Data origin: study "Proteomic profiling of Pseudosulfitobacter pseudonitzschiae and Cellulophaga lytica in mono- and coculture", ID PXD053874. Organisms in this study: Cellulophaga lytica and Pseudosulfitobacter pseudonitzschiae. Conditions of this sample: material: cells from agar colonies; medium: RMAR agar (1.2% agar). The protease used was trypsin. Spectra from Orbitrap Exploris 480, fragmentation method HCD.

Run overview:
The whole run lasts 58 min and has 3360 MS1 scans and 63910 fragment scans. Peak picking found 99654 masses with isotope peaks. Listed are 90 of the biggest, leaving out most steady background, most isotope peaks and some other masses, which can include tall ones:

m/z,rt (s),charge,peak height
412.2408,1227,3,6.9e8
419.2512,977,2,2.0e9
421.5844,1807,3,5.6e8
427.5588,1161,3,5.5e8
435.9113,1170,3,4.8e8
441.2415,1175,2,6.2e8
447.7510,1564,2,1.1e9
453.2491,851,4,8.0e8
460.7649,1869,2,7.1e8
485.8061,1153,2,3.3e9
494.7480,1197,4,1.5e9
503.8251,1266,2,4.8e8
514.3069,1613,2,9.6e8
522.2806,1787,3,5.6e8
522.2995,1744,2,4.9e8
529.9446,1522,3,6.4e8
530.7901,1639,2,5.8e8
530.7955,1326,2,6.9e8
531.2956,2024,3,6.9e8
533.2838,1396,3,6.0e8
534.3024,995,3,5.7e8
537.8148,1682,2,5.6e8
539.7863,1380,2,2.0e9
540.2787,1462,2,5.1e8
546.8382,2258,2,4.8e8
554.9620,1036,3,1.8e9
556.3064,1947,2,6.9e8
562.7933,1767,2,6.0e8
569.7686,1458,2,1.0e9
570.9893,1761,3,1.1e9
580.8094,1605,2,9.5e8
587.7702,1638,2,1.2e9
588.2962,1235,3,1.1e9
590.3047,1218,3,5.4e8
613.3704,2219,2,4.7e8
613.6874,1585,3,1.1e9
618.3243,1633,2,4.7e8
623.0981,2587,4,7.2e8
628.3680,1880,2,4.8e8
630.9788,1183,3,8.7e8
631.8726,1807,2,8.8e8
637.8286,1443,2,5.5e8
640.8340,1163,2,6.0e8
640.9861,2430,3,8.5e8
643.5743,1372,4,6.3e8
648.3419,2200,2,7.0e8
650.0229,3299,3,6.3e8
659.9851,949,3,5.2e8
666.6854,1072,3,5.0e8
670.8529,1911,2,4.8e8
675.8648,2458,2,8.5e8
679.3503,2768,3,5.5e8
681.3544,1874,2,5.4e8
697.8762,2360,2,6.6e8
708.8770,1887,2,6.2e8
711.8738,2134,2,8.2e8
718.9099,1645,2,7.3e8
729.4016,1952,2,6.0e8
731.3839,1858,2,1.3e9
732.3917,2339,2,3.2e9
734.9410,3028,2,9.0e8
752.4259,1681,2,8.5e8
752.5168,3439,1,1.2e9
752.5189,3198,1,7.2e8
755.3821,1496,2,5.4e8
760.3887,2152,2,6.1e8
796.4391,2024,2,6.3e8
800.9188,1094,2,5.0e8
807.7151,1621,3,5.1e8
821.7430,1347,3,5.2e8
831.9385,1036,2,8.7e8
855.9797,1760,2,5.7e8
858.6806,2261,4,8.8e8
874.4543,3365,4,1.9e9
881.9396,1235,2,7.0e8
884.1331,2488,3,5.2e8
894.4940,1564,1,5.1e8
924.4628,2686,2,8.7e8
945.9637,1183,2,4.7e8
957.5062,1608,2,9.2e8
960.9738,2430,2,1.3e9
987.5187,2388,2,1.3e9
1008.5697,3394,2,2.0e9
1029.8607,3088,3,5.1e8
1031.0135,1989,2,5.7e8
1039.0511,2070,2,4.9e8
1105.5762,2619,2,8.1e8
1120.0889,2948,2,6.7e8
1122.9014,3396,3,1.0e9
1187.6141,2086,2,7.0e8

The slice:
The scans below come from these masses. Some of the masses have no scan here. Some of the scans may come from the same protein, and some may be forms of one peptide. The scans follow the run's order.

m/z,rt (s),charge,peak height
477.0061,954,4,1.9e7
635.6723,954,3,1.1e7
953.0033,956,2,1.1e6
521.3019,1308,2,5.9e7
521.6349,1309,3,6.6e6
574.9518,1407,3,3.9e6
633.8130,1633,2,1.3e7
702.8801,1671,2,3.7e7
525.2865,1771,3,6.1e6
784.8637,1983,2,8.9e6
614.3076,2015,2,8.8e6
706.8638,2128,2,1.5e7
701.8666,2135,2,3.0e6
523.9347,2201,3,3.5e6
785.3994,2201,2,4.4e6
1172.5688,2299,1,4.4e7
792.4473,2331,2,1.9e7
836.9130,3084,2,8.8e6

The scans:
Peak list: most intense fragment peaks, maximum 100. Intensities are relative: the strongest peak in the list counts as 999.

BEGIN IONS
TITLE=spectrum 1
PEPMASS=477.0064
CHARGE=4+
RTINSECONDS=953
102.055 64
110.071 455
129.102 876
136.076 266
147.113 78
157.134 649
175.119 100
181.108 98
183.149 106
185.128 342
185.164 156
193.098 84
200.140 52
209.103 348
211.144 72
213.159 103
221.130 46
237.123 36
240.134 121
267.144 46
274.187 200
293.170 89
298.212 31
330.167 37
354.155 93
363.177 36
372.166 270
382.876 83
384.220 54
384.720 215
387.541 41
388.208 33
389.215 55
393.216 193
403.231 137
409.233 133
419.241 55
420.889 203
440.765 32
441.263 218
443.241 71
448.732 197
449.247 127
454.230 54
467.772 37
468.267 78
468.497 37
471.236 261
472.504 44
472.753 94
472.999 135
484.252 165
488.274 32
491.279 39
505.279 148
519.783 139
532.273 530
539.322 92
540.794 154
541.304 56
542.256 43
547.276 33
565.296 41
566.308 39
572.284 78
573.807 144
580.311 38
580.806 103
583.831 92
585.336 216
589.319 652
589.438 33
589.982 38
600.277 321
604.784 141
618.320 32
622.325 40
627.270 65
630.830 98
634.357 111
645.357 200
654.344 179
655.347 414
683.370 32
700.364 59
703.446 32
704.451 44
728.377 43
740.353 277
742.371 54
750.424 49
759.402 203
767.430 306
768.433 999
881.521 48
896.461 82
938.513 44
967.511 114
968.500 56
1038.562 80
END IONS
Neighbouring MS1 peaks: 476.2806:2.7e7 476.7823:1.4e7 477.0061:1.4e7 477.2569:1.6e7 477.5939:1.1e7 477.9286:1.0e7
Best hit: HAYVEKPLAHNIEEVR (confidence 99%)
From: Oxidoreductase domain protein (Celly_1603, F0RA83)
Matched peaks:
immonium E: 102.055
immonium H: 110.071
immonium Y: 136.076
int. LA-CO: 157.134
y1: 175.119
a2: 181.108
int. PL-CO: 183.149
int. LA: 185.128
b2: 209.103
int. PL: 211.144
y2: 274.187
b3-H2O: 354.155
b3: 372.166
b10 3+: 382.876
y10 3+: 393.216
y3: 403.231
int. PLAH: 419.241
b11 3+: 420.889
a4: 443.241
y7 2+: 448.732
b4: 471.236
p-H2O 4+: 472.504
p-NH3 4+: 472.753
y8 2+: 484.252
b9 2+: 505.279
y4: 532.273
y9 2+: 540.794
b10-NH3 2+: 565.296
y14 3+: 566.308
a5: 572.284
b10 2+: 573.807
y10-H2O 2+: 580.311
y10-NH3 2+: 580.806
y10 2+: 589.319
y15 3+: 589.982
b5: 600.277
b11-NH3 2+: 622.325
b11 2+: 630.830
y5: 645.357
b6: 728.377
y6-NH3: 742.371
y6: 759.402
y13 2+: 767.430
y7: 896.461
b8: 938.513
y8: 967.511

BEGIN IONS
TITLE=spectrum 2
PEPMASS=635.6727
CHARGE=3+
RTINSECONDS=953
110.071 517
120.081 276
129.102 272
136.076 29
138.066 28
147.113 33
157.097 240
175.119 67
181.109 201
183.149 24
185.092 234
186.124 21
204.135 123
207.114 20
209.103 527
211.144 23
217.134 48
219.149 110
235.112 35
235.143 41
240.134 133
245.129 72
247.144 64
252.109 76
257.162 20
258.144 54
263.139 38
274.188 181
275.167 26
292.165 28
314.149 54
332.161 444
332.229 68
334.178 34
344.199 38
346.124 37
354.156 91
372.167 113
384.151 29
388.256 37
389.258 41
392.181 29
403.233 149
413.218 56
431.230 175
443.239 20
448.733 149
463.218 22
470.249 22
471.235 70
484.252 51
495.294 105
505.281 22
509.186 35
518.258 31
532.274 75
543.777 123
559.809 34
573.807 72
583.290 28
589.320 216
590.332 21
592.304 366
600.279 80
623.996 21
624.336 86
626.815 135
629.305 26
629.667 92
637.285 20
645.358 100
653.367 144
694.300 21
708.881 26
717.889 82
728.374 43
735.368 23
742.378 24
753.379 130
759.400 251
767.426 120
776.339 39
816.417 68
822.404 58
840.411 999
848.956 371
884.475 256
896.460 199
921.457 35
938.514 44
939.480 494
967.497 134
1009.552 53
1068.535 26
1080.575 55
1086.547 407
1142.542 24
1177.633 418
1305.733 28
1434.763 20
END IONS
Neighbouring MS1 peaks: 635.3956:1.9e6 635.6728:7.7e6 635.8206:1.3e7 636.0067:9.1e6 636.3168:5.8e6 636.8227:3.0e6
The same neutral mass as scan 1, at another charge and at about the same time. Recurring here: scan 1's y5, y6, y7, y7 2+, y8, y8 2+, y10 2+ and y13 2+.
Best hit: HAYVEKPLAHNIEEVR (confidence 99%)
From: Oxidoreductase domain protein (Celly_1603, F0RA83)
Matched peaks:
immonium H: 110.071
immonium Y: 136.076
y1: 175.119
a2: 181.109
int. PL-CO: 183.149
b2: 209.103
int. PL: 211.144
int. YV-CO: 235.143
int. EK-H2O: 240.134
int. HN: 252.109
y2-NH3: 257.162
int. EK: 258.144
int. YV: 263.139
y2: 274.188
int. AYV: 334.178
b3-H2O: 354.156
b3: 372.167
int. YVE: 392.181
y3: 403.233
b7 2+: 413.218
a4: 443.239
y7 2+: 448.733
int. AYVE: 463.218
b4: 471.235
y8 2+: 484.252
b9 2+: 505.281
y4: 532.274
b10 2+: 573.807
y10 2+: 589.320
b5: 600.279
p-H2O 3+: 629.667
y5: 645.358
y11 2+: 653.367
y12-H2O 2+: 708.881
y12 2+: 717.889
b6: 728.374
y6-NH3: 742.378
y6: 759.400
y13 2+: 767.426
b14 2+: 816.417
y14 2+: 848.956
y15 2+: 884.475
y7: 896.460
b8: 938.514
y8: 967.497
b9: 1009.552
y9: 1080.575
y10: 1177.633
y11: 1305.733
y12: 1434.763
Likely also present: SPFVSEEYKGK, charge 2, m/z 635.82; its peaks: y1 147.113, b2 185.092, y2 204.135, b3 332.161, y3 332.229, b4 431.230, y4 495.294, b5 518.258, y5 624.336, y6 753.379, y7 840.411, y8 939.480, y9 1086.547

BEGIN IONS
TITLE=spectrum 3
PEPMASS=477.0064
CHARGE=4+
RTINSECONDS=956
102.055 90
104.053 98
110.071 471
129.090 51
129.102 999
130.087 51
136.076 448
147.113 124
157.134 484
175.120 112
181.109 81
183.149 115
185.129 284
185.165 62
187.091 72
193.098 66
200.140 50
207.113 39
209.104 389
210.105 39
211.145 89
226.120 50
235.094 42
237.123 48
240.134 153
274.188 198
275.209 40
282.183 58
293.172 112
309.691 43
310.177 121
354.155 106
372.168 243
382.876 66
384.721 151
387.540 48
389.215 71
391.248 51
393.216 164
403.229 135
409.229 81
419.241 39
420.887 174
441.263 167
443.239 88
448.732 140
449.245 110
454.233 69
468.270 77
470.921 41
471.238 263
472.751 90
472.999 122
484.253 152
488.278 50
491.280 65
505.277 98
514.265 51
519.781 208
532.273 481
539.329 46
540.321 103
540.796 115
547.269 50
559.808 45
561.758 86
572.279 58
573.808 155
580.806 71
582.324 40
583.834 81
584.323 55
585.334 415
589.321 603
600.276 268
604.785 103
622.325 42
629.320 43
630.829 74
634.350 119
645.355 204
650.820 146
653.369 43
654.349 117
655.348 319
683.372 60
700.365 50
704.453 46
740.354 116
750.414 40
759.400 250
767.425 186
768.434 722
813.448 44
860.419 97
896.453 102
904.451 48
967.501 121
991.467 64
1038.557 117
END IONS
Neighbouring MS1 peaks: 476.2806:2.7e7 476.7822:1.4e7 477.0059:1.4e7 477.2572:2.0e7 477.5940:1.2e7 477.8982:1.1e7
Same precursor as scan 1 and at about the same time. Shared peaks include that scan's y7, y7 2+, y8, y8 2+, y9 2+, y10 2+, y10 3+ and y13 2+.
Best hit: HAYVEKPLAHNIEEVR (confidence 99%)
From: Oxidoreductase domain protein (Celly_1603, F0RA83)
Matched peaks:
immonium E: 102.055
immonium H: 110.071
immonium Y: 136.076
int. LA-CO: 157.134
y1: 175.120
a2: 181.109
int. PL-CO: 183.149
int. LA: 185.129
b2: 209.104
b2 isotope: 210.105
int. PL: 211.145
y2: 274.188
int. PLA: 282.183
b3-H2O: 354.155
b3: 372.168
b10 3+: 382.876
y10 3+: 393.216
y3: 403.229
int. PLAH: 419.241
b11 3+: 420.887
a4: 443.239
y7 2+: 448.732
b4: 471.238
p-NH3 4+: 472.751
p-NH3 4+ isotope: 472.999
y8 2+: 484.253
b9 2+: 505.277
y4-H2O: 514.265
y4: 532.273
y9 2+: 540.796
b10 2+: 573.808
y10-NH3 2+: 580.806
y10 2+: 589.321
b5: 600.276
b11 2+: 630.829
y5: 645.355
y11 2+: 653.369
y6: 759.400
y13 2+: 767.425
y7: 896.453
y8: 967.501

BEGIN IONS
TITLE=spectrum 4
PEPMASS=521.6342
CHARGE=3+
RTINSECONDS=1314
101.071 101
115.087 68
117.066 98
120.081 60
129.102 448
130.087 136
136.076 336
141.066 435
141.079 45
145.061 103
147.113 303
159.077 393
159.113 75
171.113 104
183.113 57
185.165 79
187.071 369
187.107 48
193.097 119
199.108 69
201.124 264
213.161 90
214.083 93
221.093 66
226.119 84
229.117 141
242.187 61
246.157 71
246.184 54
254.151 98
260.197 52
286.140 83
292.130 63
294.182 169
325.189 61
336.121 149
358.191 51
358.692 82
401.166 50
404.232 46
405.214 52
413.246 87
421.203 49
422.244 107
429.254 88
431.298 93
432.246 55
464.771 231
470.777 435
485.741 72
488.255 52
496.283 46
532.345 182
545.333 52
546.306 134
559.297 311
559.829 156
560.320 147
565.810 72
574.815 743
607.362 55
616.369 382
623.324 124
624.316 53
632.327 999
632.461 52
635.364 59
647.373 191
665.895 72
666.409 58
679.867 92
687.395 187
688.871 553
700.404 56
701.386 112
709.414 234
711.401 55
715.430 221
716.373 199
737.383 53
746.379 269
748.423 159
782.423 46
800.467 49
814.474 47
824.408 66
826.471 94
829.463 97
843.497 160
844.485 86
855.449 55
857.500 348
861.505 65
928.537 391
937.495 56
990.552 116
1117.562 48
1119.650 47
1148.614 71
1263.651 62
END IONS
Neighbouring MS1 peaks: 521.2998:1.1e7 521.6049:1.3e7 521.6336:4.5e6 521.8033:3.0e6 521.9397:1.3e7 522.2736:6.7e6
Best hit: GSSVIKELTDTGKVK as its M+1 isotope (confidence 99%)
From: Oxidoreductase domain protein (Celly_1603, F0RA83)
Matched peaks:
a2: 117.066
y1-H2O: 129.102
y1-NH3: 130.087
b2: 145.061
y1: 147.113
b3-H2O: 214.083
y2: 246.184
y8-H2O 2+: 422.244
y4: 431.298
y5: 532.345
y10 2+: 559.829
y11-H2O 2+: 607.362
y11 2+: 616.369
y6: 647.373
y12 2+: 665.895
y13-H2O 2+: 700.404
b7: 701.386
y13 2+: 709.414
y7: 748.423
b8: 814.474
y8-H2O: 843.497
y8-NH3: 844.485
y8: 861.505
y9: 990.552

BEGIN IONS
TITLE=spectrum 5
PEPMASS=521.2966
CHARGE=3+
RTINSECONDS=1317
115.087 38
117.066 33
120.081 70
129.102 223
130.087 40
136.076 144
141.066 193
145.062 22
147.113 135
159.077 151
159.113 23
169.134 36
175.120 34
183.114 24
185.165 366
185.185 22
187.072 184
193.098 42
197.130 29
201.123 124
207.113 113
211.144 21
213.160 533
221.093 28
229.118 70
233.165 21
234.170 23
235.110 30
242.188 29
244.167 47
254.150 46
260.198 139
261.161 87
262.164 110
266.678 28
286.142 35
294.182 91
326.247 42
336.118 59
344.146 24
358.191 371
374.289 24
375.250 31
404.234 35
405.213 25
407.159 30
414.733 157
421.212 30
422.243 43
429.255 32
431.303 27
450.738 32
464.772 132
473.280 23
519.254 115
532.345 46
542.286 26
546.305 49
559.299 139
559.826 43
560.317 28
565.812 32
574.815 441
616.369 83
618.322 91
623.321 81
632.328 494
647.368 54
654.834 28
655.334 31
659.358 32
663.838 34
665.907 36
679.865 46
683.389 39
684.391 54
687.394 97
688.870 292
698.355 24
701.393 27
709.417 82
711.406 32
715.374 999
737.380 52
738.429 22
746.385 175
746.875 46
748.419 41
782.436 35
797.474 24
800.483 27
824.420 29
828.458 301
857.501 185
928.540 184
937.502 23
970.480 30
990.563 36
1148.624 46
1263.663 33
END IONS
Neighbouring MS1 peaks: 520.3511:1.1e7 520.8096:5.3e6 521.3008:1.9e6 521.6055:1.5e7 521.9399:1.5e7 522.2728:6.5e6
Best hit: GSSVIKELTDTGKVK (confidence 90%)
From: Oxidoreductase domain protein (Celly_1603, F0RA83)
Matched peaks:
a2: 117.066
y1-H2O: 129.102
y1-NH3: 130.087
b2: 145.062
y1: 147.113
y5 2+: 266.678
y8-H2O 2+: 422.243
y4: 431.303
y13 3+: 473.280
y5: 532.345
y10 2+: 559.826
y11 2+: 616.369
y6: 647.368
y12 2+: 665.907
b7: 701.393
y13 2+: 709.417
y7: 748.419
y9: 990.563
Likely also present: ADLDGYAGLKHQFK, charge 3, m/z 521.61; its peaks: b2 187.072, y2 294.182, y4 559.299, y5 687.394, y6 800.483, y7 857.501, y8 928.540, y10 1148.624

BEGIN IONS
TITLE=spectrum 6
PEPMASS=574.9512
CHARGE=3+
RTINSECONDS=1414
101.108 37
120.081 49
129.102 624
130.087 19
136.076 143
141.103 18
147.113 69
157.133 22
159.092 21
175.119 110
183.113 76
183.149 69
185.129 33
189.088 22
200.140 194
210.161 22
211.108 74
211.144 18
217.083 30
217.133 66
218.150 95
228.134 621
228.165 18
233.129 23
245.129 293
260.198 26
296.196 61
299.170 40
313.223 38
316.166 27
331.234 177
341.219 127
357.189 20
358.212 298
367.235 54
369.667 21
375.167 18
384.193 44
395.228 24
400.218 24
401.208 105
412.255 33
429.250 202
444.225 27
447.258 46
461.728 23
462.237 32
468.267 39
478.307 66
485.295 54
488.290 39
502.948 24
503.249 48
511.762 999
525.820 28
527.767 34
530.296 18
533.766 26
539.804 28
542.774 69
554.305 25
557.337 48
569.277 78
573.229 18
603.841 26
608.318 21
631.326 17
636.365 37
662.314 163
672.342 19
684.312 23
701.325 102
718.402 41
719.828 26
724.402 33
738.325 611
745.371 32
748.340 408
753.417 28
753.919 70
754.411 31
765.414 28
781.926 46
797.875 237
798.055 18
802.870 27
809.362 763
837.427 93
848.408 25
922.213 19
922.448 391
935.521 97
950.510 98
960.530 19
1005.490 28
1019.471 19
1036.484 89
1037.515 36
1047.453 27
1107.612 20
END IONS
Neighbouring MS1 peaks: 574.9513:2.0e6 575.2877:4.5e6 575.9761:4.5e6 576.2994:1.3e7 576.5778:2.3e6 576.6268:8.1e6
Best hit: KVGDWDPYNYPGRR (confidence 99%)
From: Oxidoreductase domain protein (Celly_1603, F0RA83)
Matched peaks:
a1: 101.108
immonium Y: 136.076
immonium W: 159.092
y1: 175.119
b2-H2O: 210.161
b2-NH3: 211.144
y5-NH3 2+: 316.166
int. PYN: 375.167
b4: 400.218
y4-NH3: 468.267
y4: 485.295
y8-NH3 2+: 503.249
y8 2+: 511.762
y9 2+: 569.277
y5-NH3: 631.326
y10 2+: 662.314
b6: 701.325
y11 2+: 719.828
y6-NH3: 745.371
y12 2+: 748.340
y13 2+: 797.875
y8-NH3: 1005.490

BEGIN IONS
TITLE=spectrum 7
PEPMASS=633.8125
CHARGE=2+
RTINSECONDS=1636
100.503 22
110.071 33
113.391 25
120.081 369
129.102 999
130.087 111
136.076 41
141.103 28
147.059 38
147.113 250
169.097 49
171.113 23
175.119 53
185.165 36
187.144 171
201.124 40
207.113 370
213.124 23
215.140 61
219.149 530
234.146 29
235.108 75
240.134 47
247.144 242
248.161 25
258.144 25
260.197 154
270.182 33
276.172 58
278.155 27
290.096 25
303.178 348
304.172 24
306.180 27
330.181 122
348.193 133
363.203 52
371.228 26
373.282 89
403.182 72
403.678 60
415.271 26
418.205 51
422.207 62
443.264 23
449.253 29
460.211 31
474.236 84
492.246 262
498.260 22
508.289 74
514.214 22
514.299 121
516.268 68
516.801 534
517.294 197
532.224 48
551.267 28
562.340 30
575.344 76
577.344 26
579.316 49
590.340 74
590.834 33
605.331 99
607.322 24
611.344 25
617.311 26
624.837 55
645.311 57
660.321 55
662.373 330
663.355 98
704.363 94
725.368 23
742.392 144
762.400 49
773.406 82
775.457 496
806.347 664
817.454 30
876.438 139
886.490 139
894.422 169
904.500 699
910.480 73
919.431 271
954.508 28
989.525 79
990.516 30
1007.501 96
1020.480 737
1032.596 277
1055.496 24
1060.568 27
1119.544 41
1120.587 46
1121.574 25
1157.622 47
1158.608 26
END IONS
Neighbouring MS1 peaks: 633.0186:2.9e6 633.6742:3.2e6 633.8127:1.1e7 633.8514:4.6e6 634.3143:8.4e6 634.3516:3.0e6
Best hit: FVTLC[+71.0371]DVDQR (confidence 90%)
From: Oxidoreductase domain protein (Celly_1603, F0RA83)
Matched peaks:
immonium F: 120.081
y1: 175.119
a2: 219.149
b2: 247.144
y2: 303.178
b3-H2O: 330.181
b3: 348.193
y6 2+: 403.678
y3: 418.205
b4-H2O: 443.264
y9-H2O 2+: 551.267
b5-H2O: 617.311
y6: 806.347
y7: 919.431
y8: 1020.480
y9: 1119.544
Likely also present: SFKEISSDILK, charge 2, m/z 633.85; its peaks: y1 147.113, b2 235.108, y2 260.197, b3 363.203, y3 373.282, b4 492.246, y5 575.344, b5 605.331, y6 662.373, y7 775.457, b8 894.422, y8 904.500, b9 1007.501, y9 1032.596, b10 1120.587

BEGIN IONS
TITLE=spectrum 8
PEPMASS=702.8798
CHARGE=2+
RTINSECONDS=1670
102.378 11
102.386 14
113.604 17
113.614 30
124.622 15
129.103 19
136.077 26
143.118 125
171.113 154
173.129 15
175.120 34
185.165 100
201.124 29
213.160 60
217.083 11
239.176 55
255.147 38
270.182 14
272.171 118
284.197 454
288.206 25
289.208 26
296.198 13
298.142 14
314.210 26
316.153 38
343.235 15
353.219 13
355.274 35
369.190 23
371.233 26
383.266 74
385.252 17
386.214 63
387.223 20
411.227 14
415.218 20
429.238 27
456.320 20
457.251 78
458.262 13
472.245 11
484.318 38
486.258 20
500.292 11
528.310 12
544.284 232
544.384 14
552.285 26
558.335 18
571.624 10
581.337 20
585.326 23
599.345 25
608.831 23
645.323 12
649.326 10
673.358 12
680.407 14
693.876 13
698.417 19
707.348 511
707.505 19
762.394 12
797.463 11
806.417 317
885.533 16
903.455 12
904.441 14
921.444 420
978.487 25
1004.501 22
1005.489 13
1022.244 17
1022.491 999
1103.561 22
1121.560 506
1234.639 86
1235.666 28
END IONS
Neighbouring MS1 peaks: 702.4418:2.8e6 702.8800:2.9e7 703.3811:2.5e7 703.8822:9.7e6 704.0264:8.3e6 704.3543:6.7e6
Best hit: GIIVTDVYSANPR (confidence 99%)
From: Oxidoreductase domain protein (Celly_1603, F0RA83)
Matched peaks:
immonium Y: 136.077
a2: 143.118
b2: 171.113
int. VT-CO: 173.129
y1: 175.120
int. IV-CO: 185.165
int. VT: 201.124
int. IV: 213.160
int. TD: 217.083
y2-NH3: 255.147
y2: 272.171
b3: 284.197
int. IVT-H2O: 296.198
int. VTD-H2O: 298.142
int. IVT: 314.210
int. VTD: 316.153
a4: 355.274
y3-NH3: 369.190
b4: 383.266
y3: 386.214
int. VTDV: 415.218
int. IVTD: 429.238
a5: 456.320
y4: 457.251
b5: 484.318
y5: 544.284
b6: 599.345
p-H2O 2+: 693.876
y6: 707.348
y7: 806.417
y8: 921.444
y9: 1022.491
y10: 1121.560
y11: 1234.639

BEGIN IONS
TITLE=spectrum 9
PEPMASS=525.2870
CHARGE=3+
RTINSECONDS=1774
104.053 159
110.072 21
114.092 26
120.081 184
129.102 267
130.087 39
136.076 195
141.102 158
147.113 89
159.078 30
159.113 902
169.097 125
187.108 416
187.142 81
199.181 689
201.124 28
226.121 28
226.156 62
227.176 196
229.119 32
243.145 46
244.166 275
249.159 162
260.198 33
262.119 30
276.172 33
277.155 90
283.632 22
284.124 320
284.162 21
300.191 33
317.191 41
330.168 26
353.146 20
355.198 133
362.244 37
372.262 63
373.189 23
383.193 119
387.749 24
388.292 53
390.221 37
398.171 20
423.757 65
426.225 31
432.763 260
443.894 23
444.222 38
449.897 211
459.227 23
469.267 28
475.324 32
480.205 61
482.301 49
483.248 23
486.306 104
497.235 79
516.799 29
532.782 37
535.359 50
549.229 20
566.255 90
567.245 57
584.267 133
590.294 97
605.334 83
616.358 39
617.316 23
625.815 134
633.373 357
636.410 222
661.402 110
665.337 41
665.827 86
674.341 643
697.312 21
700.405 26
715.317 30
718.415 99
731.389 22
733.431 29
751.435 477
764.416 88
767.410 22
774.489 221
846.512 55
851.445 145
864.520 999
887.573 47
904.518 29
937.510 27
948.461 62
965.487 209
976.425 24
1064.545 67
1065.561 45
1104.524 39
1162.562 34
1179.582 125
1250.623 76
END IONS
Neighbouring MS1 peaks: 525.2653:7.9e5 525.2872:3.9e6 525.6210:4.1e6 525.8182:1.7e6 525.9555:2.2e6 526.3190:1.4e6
Best hit: LLPADVNSMFNKPK (confidence 99%)
From: Oxidoreductase domain protein (Celly_1603, F0RA83)
Matched peaks:
immonium M: 104.053
immonium F: 120.081
y1-H2O: 129.102
y1-NH3: 130.087
y1: 147.113
a2: 199.181
y2-H2O: 226.156
b2: 227.176
y2: 244.166
int. PAD: 284.124
y5 2+: 317.191
y3: 372.262
int. PADV: 383.193
y7 2+: 426.225
y12 3+: 449.897
y8 2+: 483.248
y4: 486.306
int. PADVN: 497.235
y9 2+: 532.782
int. PADVNS: 584.267
y10 2+: 590.294
y11 2+: 625.815
y5: 633.373
y12-H2O 2+: 665.337
y12-NH3 2+: 665.827
y12 2+: 674.341
y6: 764.416
y7: 851.445
y8-NH3: 948.461
y8: 965.487
y10-NH3: 1162.562
y10: 1179.582
y11: 1250.623
Likely also present: SVLDTFKLK, charge 2, m/z 525.81; its peaks: b2 187.108, y2 260.198, b3 300.191, y3 388.292, y4 535.359, y5 636.410, y6 751.435, y7 864.520, b8 904.518

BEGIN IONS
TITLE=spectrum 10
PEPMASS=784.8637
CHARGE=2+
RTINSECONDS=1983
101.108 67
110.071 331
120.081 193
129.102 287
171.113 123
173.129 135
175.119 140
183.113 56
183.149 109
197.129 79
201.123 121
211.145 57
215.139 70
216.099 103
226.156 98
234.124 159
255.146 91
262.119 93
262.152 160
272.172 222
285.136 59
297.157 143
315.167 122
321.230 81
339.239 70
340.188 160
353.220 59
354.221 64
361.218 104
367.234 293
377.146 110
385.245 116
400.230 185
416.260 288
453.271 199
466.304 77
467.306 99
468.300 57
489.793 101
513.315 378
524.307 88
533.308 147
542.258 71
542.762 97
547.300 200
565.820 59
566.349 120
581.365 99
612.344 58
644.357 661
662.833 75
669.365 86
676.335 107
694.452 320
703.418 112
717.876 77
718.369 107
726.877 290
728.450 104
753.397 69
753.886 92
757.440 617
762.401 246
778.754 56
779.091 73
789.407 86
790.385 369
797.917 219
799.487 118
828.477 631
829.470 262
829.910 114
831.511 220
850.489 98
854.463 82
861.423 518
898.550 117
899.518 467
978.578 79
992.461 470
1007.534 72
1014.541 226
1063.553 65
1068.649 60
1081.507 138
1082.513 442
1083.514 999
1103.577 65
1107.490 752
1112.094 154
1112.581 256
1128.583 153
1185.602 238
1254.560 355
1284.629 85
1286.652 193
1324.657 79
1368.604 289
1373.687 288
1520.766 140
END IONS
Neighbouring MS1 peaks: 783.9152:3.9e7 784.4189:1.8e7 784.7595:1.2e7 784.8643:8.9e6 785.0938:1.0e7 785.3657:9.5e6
Best hit: VTNFDMANEWVSR (confidence 99%)
From: Oxidoreductase domain protein (Celly_1603, F0RA83)
Matched peaks:
immonium F: 120.081
a2: 173.129
y1: 175.119
b2-H2O: 183.113
b2: 201.123
y2: 262.152
b3-H2O: 297.157
b3: 315.167
y3: 361.218
int. NFD: 377.146
y4: 547.300
y6: 790.385
y7: 861.423
y8: 992.461
y9: 1107.490
y10: 1254.560
y11: 1368.604
Likely also present: KPIEIIHFSTGNDAALMLQPR, charge 3, m/z 784.43; its peaks: b2 226.156, y2 272.172, b3 339.239, y3 400.230, y4 513.315, b5 581.365, y5 644.357, b6 694.452, y6 757.440, y7 828.477, b7 831.511, y8 899.518, b8 978.578, y9 1014.541, y10 1128.583, y11 1185.602, y12 1286.652, y13 1373.687

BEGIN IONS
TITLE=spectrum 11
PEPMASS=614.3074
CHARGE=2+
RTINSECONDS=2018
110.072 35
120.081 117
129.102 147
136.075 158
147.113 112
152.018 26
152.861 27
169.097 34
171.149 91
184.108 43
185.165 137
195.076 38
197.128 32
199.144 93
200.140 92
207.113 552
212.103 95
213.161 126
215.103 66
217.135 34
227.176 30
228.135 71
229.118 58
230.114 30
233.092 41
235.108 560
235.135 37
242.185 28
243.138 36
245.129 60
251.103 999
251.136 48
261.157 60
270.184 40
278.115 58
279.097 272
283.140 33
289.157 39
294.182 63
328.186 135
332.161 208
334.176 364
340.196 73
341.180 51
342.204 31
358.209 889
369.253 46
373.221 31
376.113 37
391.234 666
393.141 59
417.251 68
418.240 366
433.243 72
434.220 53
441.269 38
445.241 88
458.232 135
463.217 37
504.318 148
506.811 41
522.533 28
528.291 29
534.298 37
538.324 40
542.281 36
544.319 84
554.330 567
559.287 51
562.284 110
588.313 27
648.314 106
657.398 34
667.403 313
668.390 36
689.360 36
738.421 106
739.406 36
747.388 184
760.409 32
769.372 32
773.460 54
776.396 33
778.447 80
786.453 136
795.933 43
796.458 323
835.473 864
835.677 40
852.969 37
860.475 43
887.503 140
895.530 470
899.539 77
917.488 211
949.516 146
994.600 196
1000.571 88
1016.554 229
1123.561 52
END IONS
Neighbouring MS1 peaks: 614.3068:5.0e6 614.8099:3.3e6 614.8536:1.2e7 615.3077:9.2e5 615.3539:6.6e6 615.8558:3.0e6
Best hit: DYNPAYLPFK (confidence 99%)
From: Oxidoreductase domain protein (Celly_1603, F0RA83)
Matched peaks:
immonium F: 120.081
y1-H2O: 129.102
immonium Y: 136.075
y1: 147.113
a2: 251.103
b2: 279.097
int. NPA: 283.140
y2: 294.182
int. PAY: 332.161
y3-H2O: 373.221
b3-NH3: 376.113
y3: 391.234
b3: 393.141
y7 2+: 418.240
y4: 504.318
y6: 738.421
y7: 835.473
y8: 949.516

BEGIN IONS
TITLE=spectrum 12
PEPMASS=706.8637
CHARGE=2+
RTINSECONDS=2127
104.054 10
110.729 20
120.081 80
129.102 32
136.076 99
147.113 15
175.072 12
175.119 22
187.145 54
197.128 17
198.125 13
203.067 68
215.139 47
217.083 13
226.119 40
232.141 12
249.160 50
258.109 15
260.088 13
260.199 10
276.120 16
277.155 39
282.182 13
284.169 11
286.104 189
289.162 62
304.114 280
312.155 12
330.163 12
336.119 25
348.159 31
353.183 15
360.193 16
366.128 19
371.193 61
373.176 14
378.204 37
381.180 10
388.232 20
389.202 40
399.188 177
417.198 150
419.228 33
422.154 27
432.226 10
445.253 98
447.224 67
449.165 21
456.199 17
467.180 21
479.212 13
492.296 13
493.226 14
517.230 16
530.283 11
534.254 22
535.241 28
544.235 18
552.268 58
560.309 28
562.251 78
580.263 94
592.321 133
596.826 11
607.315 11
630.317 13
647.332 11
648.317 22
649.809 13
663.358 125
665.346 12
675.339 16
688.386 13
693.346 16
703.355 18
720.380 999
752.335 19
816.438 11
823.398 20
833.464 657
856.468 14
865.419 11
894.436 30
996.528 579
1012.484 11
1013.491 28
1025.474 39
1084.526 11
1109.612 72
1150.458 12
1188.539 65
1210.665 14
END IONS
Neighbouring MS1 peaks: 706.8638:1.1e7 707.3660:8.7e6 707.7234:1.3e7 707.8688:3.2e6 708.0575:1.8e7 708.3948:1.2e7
Best hit: SDTLYIGAFGVGGR (confidence 99%)
From: Oxidoreductase domain protein (Celly_1603, F0RA83)
Matched peaks:
immonium F: 120.081
immonium Y: 136.076
a2: 175.072
y1: 175.119
int. TL-CO: 187.145
int. TL-H2O: 197.128
b2: 203.067
int. TL: 215.139
int. DT: 217.083
y2: 232.141
int. LY-CO: 249.160
a3: 276.120
int. LY: 277.155
b3-H2O: 286.104
y3: 289.162
b3: 304.114
int. TLY-H2O: 360.193
int. TLY: 378.204
y4: 388.232
a4: 389.202
b4-H2O: 399.188
b4: 417.198
y5: 445.253
a5: 552.268
b5-H2O: 562.251
b5: 580.263
y6: 592.321
y12-H2O 2+: 596.826
y7: 663.358
b6-H2O: 675.339
b6: 693.346
y8-NH3: 703.355
y8: 720.380
y9-NH3: 816.438
y9: 833.464
y10: 996.528
y11: 1109.612
y12: 1210.665

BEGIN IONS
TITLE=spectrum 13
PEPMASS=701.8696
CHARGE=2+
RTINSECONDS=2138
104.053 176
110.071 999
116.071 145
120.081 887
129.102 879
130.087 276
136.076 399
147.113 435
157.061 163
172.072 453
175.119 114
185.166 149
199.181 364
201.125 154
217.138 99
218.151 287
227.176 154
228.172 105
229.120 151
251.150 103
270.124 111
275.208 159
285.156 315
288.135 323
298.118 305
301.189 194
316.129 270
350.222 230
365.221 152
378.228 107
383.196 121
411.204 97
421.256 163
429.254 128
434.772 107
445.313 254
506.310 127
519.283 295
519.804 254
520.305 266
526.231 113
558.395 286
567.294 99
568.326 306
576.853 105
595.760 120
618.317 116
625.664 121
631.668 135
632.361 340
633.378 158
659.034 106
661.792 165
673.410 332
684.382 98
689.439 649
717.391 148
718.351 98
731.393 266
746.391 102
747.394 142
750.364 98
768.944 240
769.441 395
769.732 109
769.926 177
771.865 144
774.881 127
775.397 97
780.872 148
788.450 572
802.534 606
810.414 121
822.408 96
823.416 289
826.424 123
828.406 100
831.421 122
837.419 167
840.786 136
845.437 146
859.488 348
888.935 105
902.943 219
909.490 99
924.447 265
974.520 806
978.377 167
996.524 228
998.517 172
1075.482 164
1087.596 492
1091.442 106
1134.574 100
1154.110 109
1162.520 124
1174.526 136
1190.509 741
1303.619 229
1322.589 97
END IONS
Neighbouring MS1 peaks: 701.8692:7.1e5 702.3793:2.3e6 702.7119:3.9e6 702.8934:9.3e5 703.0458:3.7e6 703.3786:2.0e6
Best hit: EWIDAGVIGDVTK (confidence 95%)
From: Oxidoreductase domain protein (Celly_1603, F0RA83)
Matched peaks:
y1-H2O: 129.102
y1-NH3: 130.087
y1: 147.113
a2: 288.135
b2-H2O: 298.118
b2: 316.129
b3-H2O: 411.204
y5: 519.283
b4-H2O: 526.231
y6: 632.361
y8: 788.450
y9: 859.488
y10: 974.520
y11: 1087.596

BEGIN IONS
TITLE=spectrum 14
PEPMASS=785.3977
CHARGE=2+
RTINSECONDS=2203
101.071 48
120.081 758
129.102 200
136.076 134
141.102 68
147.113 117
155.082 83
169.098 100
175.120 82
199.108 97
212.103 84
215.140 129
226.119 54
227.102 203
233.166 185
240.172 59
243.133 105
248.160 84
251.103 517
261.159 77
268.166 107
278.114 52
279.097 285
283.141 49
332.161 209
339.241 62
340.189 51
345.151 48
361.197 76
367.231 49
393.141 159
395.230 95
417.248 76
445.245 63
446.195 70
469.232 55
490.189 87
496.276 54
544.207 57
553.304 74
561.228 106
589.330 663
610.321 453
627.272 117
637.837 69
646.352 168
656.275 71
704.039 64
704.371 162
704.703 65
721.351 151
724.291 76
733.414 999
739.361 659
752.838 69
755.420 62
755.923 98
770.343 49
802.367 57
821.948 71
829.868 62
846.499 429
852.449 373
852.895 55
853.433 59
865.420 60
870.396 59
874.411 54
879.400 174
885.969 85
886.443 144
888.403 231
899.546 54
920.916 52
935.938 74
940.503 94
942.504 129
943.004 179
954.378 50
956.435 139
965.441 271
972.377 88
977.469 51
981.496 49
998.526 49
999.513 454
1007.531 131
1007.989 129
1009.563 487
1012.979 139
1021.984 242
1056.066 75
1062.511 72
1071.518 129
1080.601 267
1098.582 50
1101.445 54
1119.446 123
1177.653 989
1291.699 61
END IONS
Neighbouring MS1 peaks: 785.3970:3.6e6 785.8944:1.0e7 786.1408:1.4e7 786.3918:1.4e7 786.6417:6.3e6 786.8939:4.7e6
Relative to scan 11, this peptide measures about 342.18 Da heavier. The peaks in common include that scan's b2 and b3. Moved by the same mass, divided by the ion's charge: that scan's y3 to 733.414 (y5 here), y4 to 846.499 (y6 here), y6 to 1080.601 (y8 here), y7 to 1177.653 (y9 here), y7 2+ to 589.330 (y9 2+ here).
Best hit: DYNPAYLPFKWR (confidence 99%)
From: Oxidoreductase domain protein (Celly_1603, F0RA83)
Matched peaks:
immonium F: 120.081
immonium Y: 136.076
int. PA-CO: 141.102
int. PA: 169.098
y1: 175.120
int. NP: 212.103
a2: 251.103
int. YN: 278.114
b2: 279.097
int. NPA: 283.141
int. PAY: 332.161
y2: 361.197
b3: 393.141
int. PAYL: 445.245
b4: 490.189
b5-NH3: 544.207
b5: 561.228
y9 2+: 589.330
y10-NH3 2+: 637.837
y10 2+: 646.352
b6: 724.291
y5: 733.414
y6: 846.499
y7: 1009.563
y8: 1080.601
y9: 1177.653
y10: 1291.699
Likely also present: EGGFQHNSDFKEQVTAPGLVFIEGGTFTK, charge 4, m/z 785.89; its peaks: y1 147.113, y2 248.160, y3 395.230, y4 496.276, y6 610.321, b6 656.275, y7 739.361, y8 852.449, b9 972.377, y9 999.513, y10 1098.582, b10 1119.446

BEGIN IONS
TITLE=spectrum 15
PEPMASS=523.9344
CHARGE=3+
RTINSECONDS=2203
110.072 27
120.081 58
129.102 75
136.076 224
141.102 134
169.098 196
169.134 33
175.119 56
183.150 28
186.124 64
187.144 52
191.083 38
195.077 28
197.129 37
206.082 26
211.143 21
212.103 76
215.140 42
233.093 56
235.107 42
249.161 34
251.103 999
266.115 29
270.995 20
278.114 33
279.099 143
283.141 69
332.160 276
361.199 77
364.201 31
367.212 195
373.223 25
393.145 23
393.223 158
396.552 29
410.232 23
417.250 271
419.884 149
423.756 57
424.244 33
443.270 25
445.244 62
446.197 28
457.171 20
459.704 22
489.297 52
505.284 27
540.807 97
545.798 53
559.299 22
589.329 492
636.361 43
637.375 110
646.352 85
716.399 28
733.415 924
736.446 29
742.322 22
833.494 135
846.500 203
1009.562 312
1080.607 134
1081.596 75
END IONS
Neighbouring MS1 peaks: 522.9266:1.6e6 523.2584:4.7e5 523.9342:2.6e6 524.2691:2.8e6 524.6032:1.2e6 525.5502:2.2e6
Same neutral mass as scan 14, in a different charge state and at about the same time. The peaks in common include that scan's y1, y2, y5, y6, y7, y8, y9 2+ and y10 2+.
Best hit: DYNPAYLPFKWR (confidence 99%)
From: Oxidoreductase domain protein (Celly_1603, F0RA83)
Matched peaks:
immonium F: 120.081
immonium Y: 136.076
int. PA-CO: 141.102
int. PA: 169.098
y1: 175.119
int. LP-CO: 183.150
int. LP: 211.143
int. NP: 212.103
int. AY: 235.107
a2: 251.103
int. YN: 278.114
b2: 279.099
int. NPA: 283.141
int. PAY: 332.160
y2: 361.199
y5 2+: 367.212
int. PFK: 373.223
b3: 393.145
y9 3+: 393.223
y6 2+: 423.756
int. PAYL: 445.244
y3: 489.297
y7 2+: 505.284
y8 2+: 540.807
y9 2+: 589.329
y4: 636.361
y10 2+: 646.352
y5-NH3: 716.399
y5: 733.415
y6: 846.500
y7: 1009.562
y8: 1080.607

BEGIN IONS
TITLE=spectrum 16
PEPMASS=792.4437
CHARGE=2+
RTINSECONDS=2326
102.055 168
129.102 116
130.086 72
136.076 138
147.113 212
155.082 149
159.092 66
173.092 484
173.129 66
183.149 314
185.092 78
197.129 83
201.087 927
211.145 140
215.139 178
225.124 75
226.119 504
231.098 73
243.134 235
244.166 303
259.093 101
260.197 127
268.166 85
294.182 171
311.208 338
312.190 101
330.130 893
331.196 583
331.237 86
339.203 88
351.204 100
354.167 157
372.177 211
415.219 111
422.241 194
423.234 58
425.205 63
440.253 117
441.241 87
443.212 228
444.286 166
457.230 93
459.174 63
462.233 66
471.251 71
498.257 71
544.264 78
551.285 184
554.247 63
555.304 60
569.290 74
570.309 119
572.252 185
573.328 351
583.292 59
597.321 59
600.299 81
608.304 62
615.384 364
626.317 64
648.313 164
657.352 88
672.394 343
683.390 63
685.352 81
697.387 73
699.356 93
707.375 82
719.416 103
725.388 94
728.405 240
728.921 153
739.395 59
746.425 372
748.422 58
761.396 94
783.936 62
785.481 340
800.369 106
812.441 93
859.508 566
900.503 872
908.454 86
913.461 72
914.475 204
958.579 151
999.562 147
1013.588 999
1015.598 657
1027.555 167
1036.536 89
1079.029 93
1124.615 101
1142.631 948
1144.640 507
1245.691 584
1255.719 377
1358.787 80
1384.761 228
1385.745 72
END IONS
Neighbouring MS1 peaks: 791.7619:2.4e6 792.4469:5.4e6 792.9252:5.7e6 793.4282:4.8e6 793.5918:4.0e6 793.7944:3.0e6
Best hit: AGPLTEGVLMGNLAIK (confidence 99%)
From: Oxidoreductase domain protein (Celly_1603, F0RA83)
Matched peaks:
immonium E: 102.055
y1-H2O: 129.102
y1-NH3: 130.086
y1: 147.113
b3: 226.119
y2: 260.197
int. GPL: 268.166
int. PLT-H2O: 294.182
a4: 311.208
int. PLT: 312.190
y3: 331.237
b4: 339.203
b5-H2O: 422.241
b5: 440.253
int. PLTEG: 498.257
b6-H2O: 551.285
b6: 569.290
b7-H2O: 608.304
y6: 615.384
b7: 626.317
a8: 697.387
b8-H2O: 707.375
y14-H2O 2+: 719.416
b8: 725.388
y7: 746.425
y15-NH3 2+: 748.422
p-NH3 2+: 783.936
y8: 859.508
y9: 958.579
y10: 1015.598
y11: 1144.640
y12: 1245.691
y13: 1358.787
Likely also present: TVIREEWLPSYTENSPEMHVLDNGKQFIWASER, charge 5, m/z 793.19; its peaks: y4 462.233, y5 648.313, y6 761.396, b7 914.475, b8 1027.555, b9 1124.615

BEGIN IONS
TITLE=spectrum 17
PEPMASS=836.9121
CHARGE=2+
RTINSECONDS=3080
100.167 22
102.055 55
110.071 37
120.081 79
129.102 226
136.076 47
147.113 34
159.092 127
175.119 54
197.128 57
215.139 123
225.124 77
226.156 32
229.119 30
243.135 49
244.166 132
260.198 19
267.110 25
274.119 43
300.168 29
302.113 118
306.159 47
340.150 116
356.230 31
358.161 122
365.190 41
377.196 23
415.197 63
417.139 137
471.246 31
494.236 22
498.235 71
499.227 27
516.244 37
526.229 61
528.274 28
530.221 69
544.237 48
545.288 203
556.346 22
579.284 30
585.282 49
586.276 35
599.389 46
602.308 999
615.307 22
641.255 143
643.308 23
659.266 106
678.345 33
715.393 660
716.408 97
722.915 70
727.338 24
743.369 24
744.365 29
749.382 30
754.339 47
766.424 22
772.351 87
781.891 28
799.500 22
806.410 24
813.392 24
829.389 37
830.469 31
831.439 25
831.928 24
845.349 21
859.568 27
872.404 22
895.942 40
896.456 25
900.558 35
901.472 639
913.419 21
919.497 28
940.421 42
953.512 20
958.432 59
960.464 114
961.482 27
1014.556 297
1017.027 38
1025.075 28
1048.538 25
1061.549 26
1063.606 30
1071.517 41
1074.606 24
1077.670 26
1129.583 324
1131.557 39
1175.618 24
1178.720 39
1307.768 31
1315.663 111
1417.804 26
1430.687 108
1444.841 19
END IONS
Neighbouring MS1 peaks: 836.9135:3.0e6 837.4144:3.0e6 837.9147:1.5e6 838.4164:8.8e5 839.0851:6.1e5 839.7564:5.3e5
Best hit: ELDWDLWLGPAAMR (confidence 99%)
From: Oxidoreductase domain protein (Celly_1603, F0RA83)
Matched peaks:
a1: 102.055
immonium W: 159.092
y1: 175.119
a2: 215.139
b2-H2O: 225.124
int. LD: 229.119
b2: 243.135
int. DW-CO: 274.119
int. LW: 300.168
int. DW: 302.113
y2: 306.159
b3-H2O: 340.150
b3: 358.161
y3: 377.196
int. LDW: 415.197
int. DWD: 417.139
a4: 516.244
b4-H2O: 526.229
int. LDWD: 530.221
b4: 544.237
y5: 545.288
y6-NH3: 585.282
y6: 602.308
b5-H2O: 641.255
b5: 659.266
y7: 715.393
b6-H2O: 754.339
b6: 772.351
y8: 901.472
b7-H2O: 940.421
b7: 958.432
y9: 1014.556
b8: 1071.517
y10: 1129.583
y11: 1315.663
y12: 1430.687

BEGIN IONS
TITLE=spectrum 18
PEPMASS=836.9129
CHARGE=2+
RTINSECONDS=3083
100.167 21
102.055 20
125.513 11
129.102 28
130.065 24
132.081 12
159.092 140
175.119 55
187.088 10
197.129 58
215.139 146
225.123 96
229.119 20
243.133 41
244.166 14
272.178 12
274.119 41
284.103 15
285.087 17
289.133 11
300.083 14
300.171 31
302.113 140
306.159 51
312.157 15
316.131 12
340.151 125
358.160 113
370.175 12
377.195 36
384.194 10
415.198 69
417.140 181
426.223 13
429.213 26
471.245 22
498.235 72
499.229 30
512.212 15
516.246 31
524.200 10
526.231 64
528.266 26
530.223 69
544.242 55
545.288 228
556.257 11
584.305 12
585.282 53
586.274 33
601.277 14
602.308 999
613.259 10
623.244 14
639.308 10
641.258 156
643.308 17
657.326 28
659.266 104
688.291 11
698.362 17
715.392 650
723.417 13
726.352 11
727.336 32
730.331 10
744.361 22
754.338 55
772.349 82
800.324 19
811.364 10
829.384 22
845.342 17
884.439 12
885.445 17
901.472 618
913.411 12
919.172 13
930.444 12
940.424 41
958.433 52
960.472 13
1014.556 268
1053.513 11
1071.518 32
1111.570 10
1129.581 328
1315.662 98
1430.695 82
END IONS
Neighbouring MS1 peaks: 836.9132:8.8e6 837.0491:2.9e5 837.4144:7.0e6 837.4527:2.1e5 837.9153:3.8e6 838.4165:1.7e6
The same precursor as scan 17 and at about the same time. Recurring here: that scan's y5, y6, y7, y8, y9, y10, y11 and y12.
Best hit: ELDWDLWLGPAAMR (confidence 99%)
From: Oxidoreductase domain protein (Celly_1603, F0RA83)
Matched peaks:
a1: 102.055
immonium W: 159.092
y1: 175.119
a2: 215.139
b2-H2O: 225.123
int. LD: 229.119
b2: 243.133
int. LW-CO: 272.178
int. DW-CO: 274.119
y2-NH3: 289.133
int. LW: 300.171
int. DW: 302.113
y2: 306.159
b3-H2O: 340.151
b3: 358.160
y3: 377.195
int. LDW: 415.198
int. DWD: 417.140
a4: 516.246
b4-H2O: 526.231
y5-NH3: 528.266
int. LDWD: 530.223
b4: 544.242
y5: 545.288
y6-NH3: 585.282
int. WDLW: 601.277
y6: 602.308
b5-H2O: 641.258
b5: 659.266
y7-NH3: 698.362
y7: 715.392
a6: 744.361
b6-H2O: 754.338
b6: 772.349
y8-NH3: 884.439
y8: 901.472
b7-H2O: 940.424
b7: 958.433
y9: 1014.556
b8-H2O: 1053.513
b8: 1071.518
y10-H2O: 1111.570
y10: 1129.581
y11: 1315.662
y12: 1430.695

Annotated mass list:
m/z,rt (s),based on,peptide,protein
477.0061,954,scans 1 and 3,HAYVEKPLAHNIEEVR,Oxidoreductase domain protein (F0RA83)
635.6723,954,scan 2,HAYVEKPLAHNIEEVR,Oxidoreductase domain protein (F0RA83)
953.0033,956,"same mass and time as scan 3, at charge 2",HAYVEKPLAHNIEEVR,Oxidoreductase domain protein (F0RA83)
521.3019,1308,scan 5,GSSVIKELTDTGKVK,Oxidoreductase domain protein (F0RA83)
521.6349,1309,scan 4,GSSVIKELTDTGKVK as its M+1 isotope,Oxidoreductase domain protein (F0RA83)
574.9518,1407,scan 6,KVGDWDPYNYPGRR,Oxidoreductase domain protein (F0RA83)
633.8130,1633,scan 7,FVTLC[+71.0371]DVDQR,Oxidoreductase domain protein (F0RA83)
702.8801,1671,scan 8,GIIVTDVYSANPR,Oxidoreductase domain protein (F0RA83)
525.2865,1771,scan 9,LLPADVNSMFNKPK,Oxidoreductase domain protein (F0RA83)
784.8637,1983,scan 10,VTNFDMANEWVSR,Oxidoreductase domain protein (F0RA83)
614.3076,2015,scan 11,DYNPAYLPFK,Oxidoreductase domain protein (F0RA83)
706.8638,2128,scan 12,SDTLYIGAFGVGGR,Oxidoreductase domain protein (F0RA83)
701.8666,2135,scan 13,EWIDAGVIGDVTK,Oxidoreductase domain protein (F0RA83)
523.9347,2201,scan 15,DYNPAYLPFKWR,Oxidoreductase domain protein (F0RA83)
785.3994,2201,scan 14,DYNPAYLPFKWR,Oxidoreductase domain protein (F0RA83)
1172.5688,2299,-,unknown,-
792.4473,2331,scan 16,AGPLTEGVLMGNLAIK,Oxidoreductase domain protein (F0RA83)
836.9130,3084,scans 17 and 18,ELDWDLWLGPAAMR,Oxidoreductase domain protein (F0RA83)

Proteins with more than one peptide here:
- Scans 1, 2, 3, 4, 5, 6, 7, 8, 9, 10, 11, 12, 13, 14, 15, 16, 17 and 18: 13 peptides of Oxidoreductase domain protein (Celly_1603, F0RA83). These scans cover residues 33-71, 125-140, 170-182, 208-233, 342-368, 403-418, 430-443 and 454-466 of its 475 residues.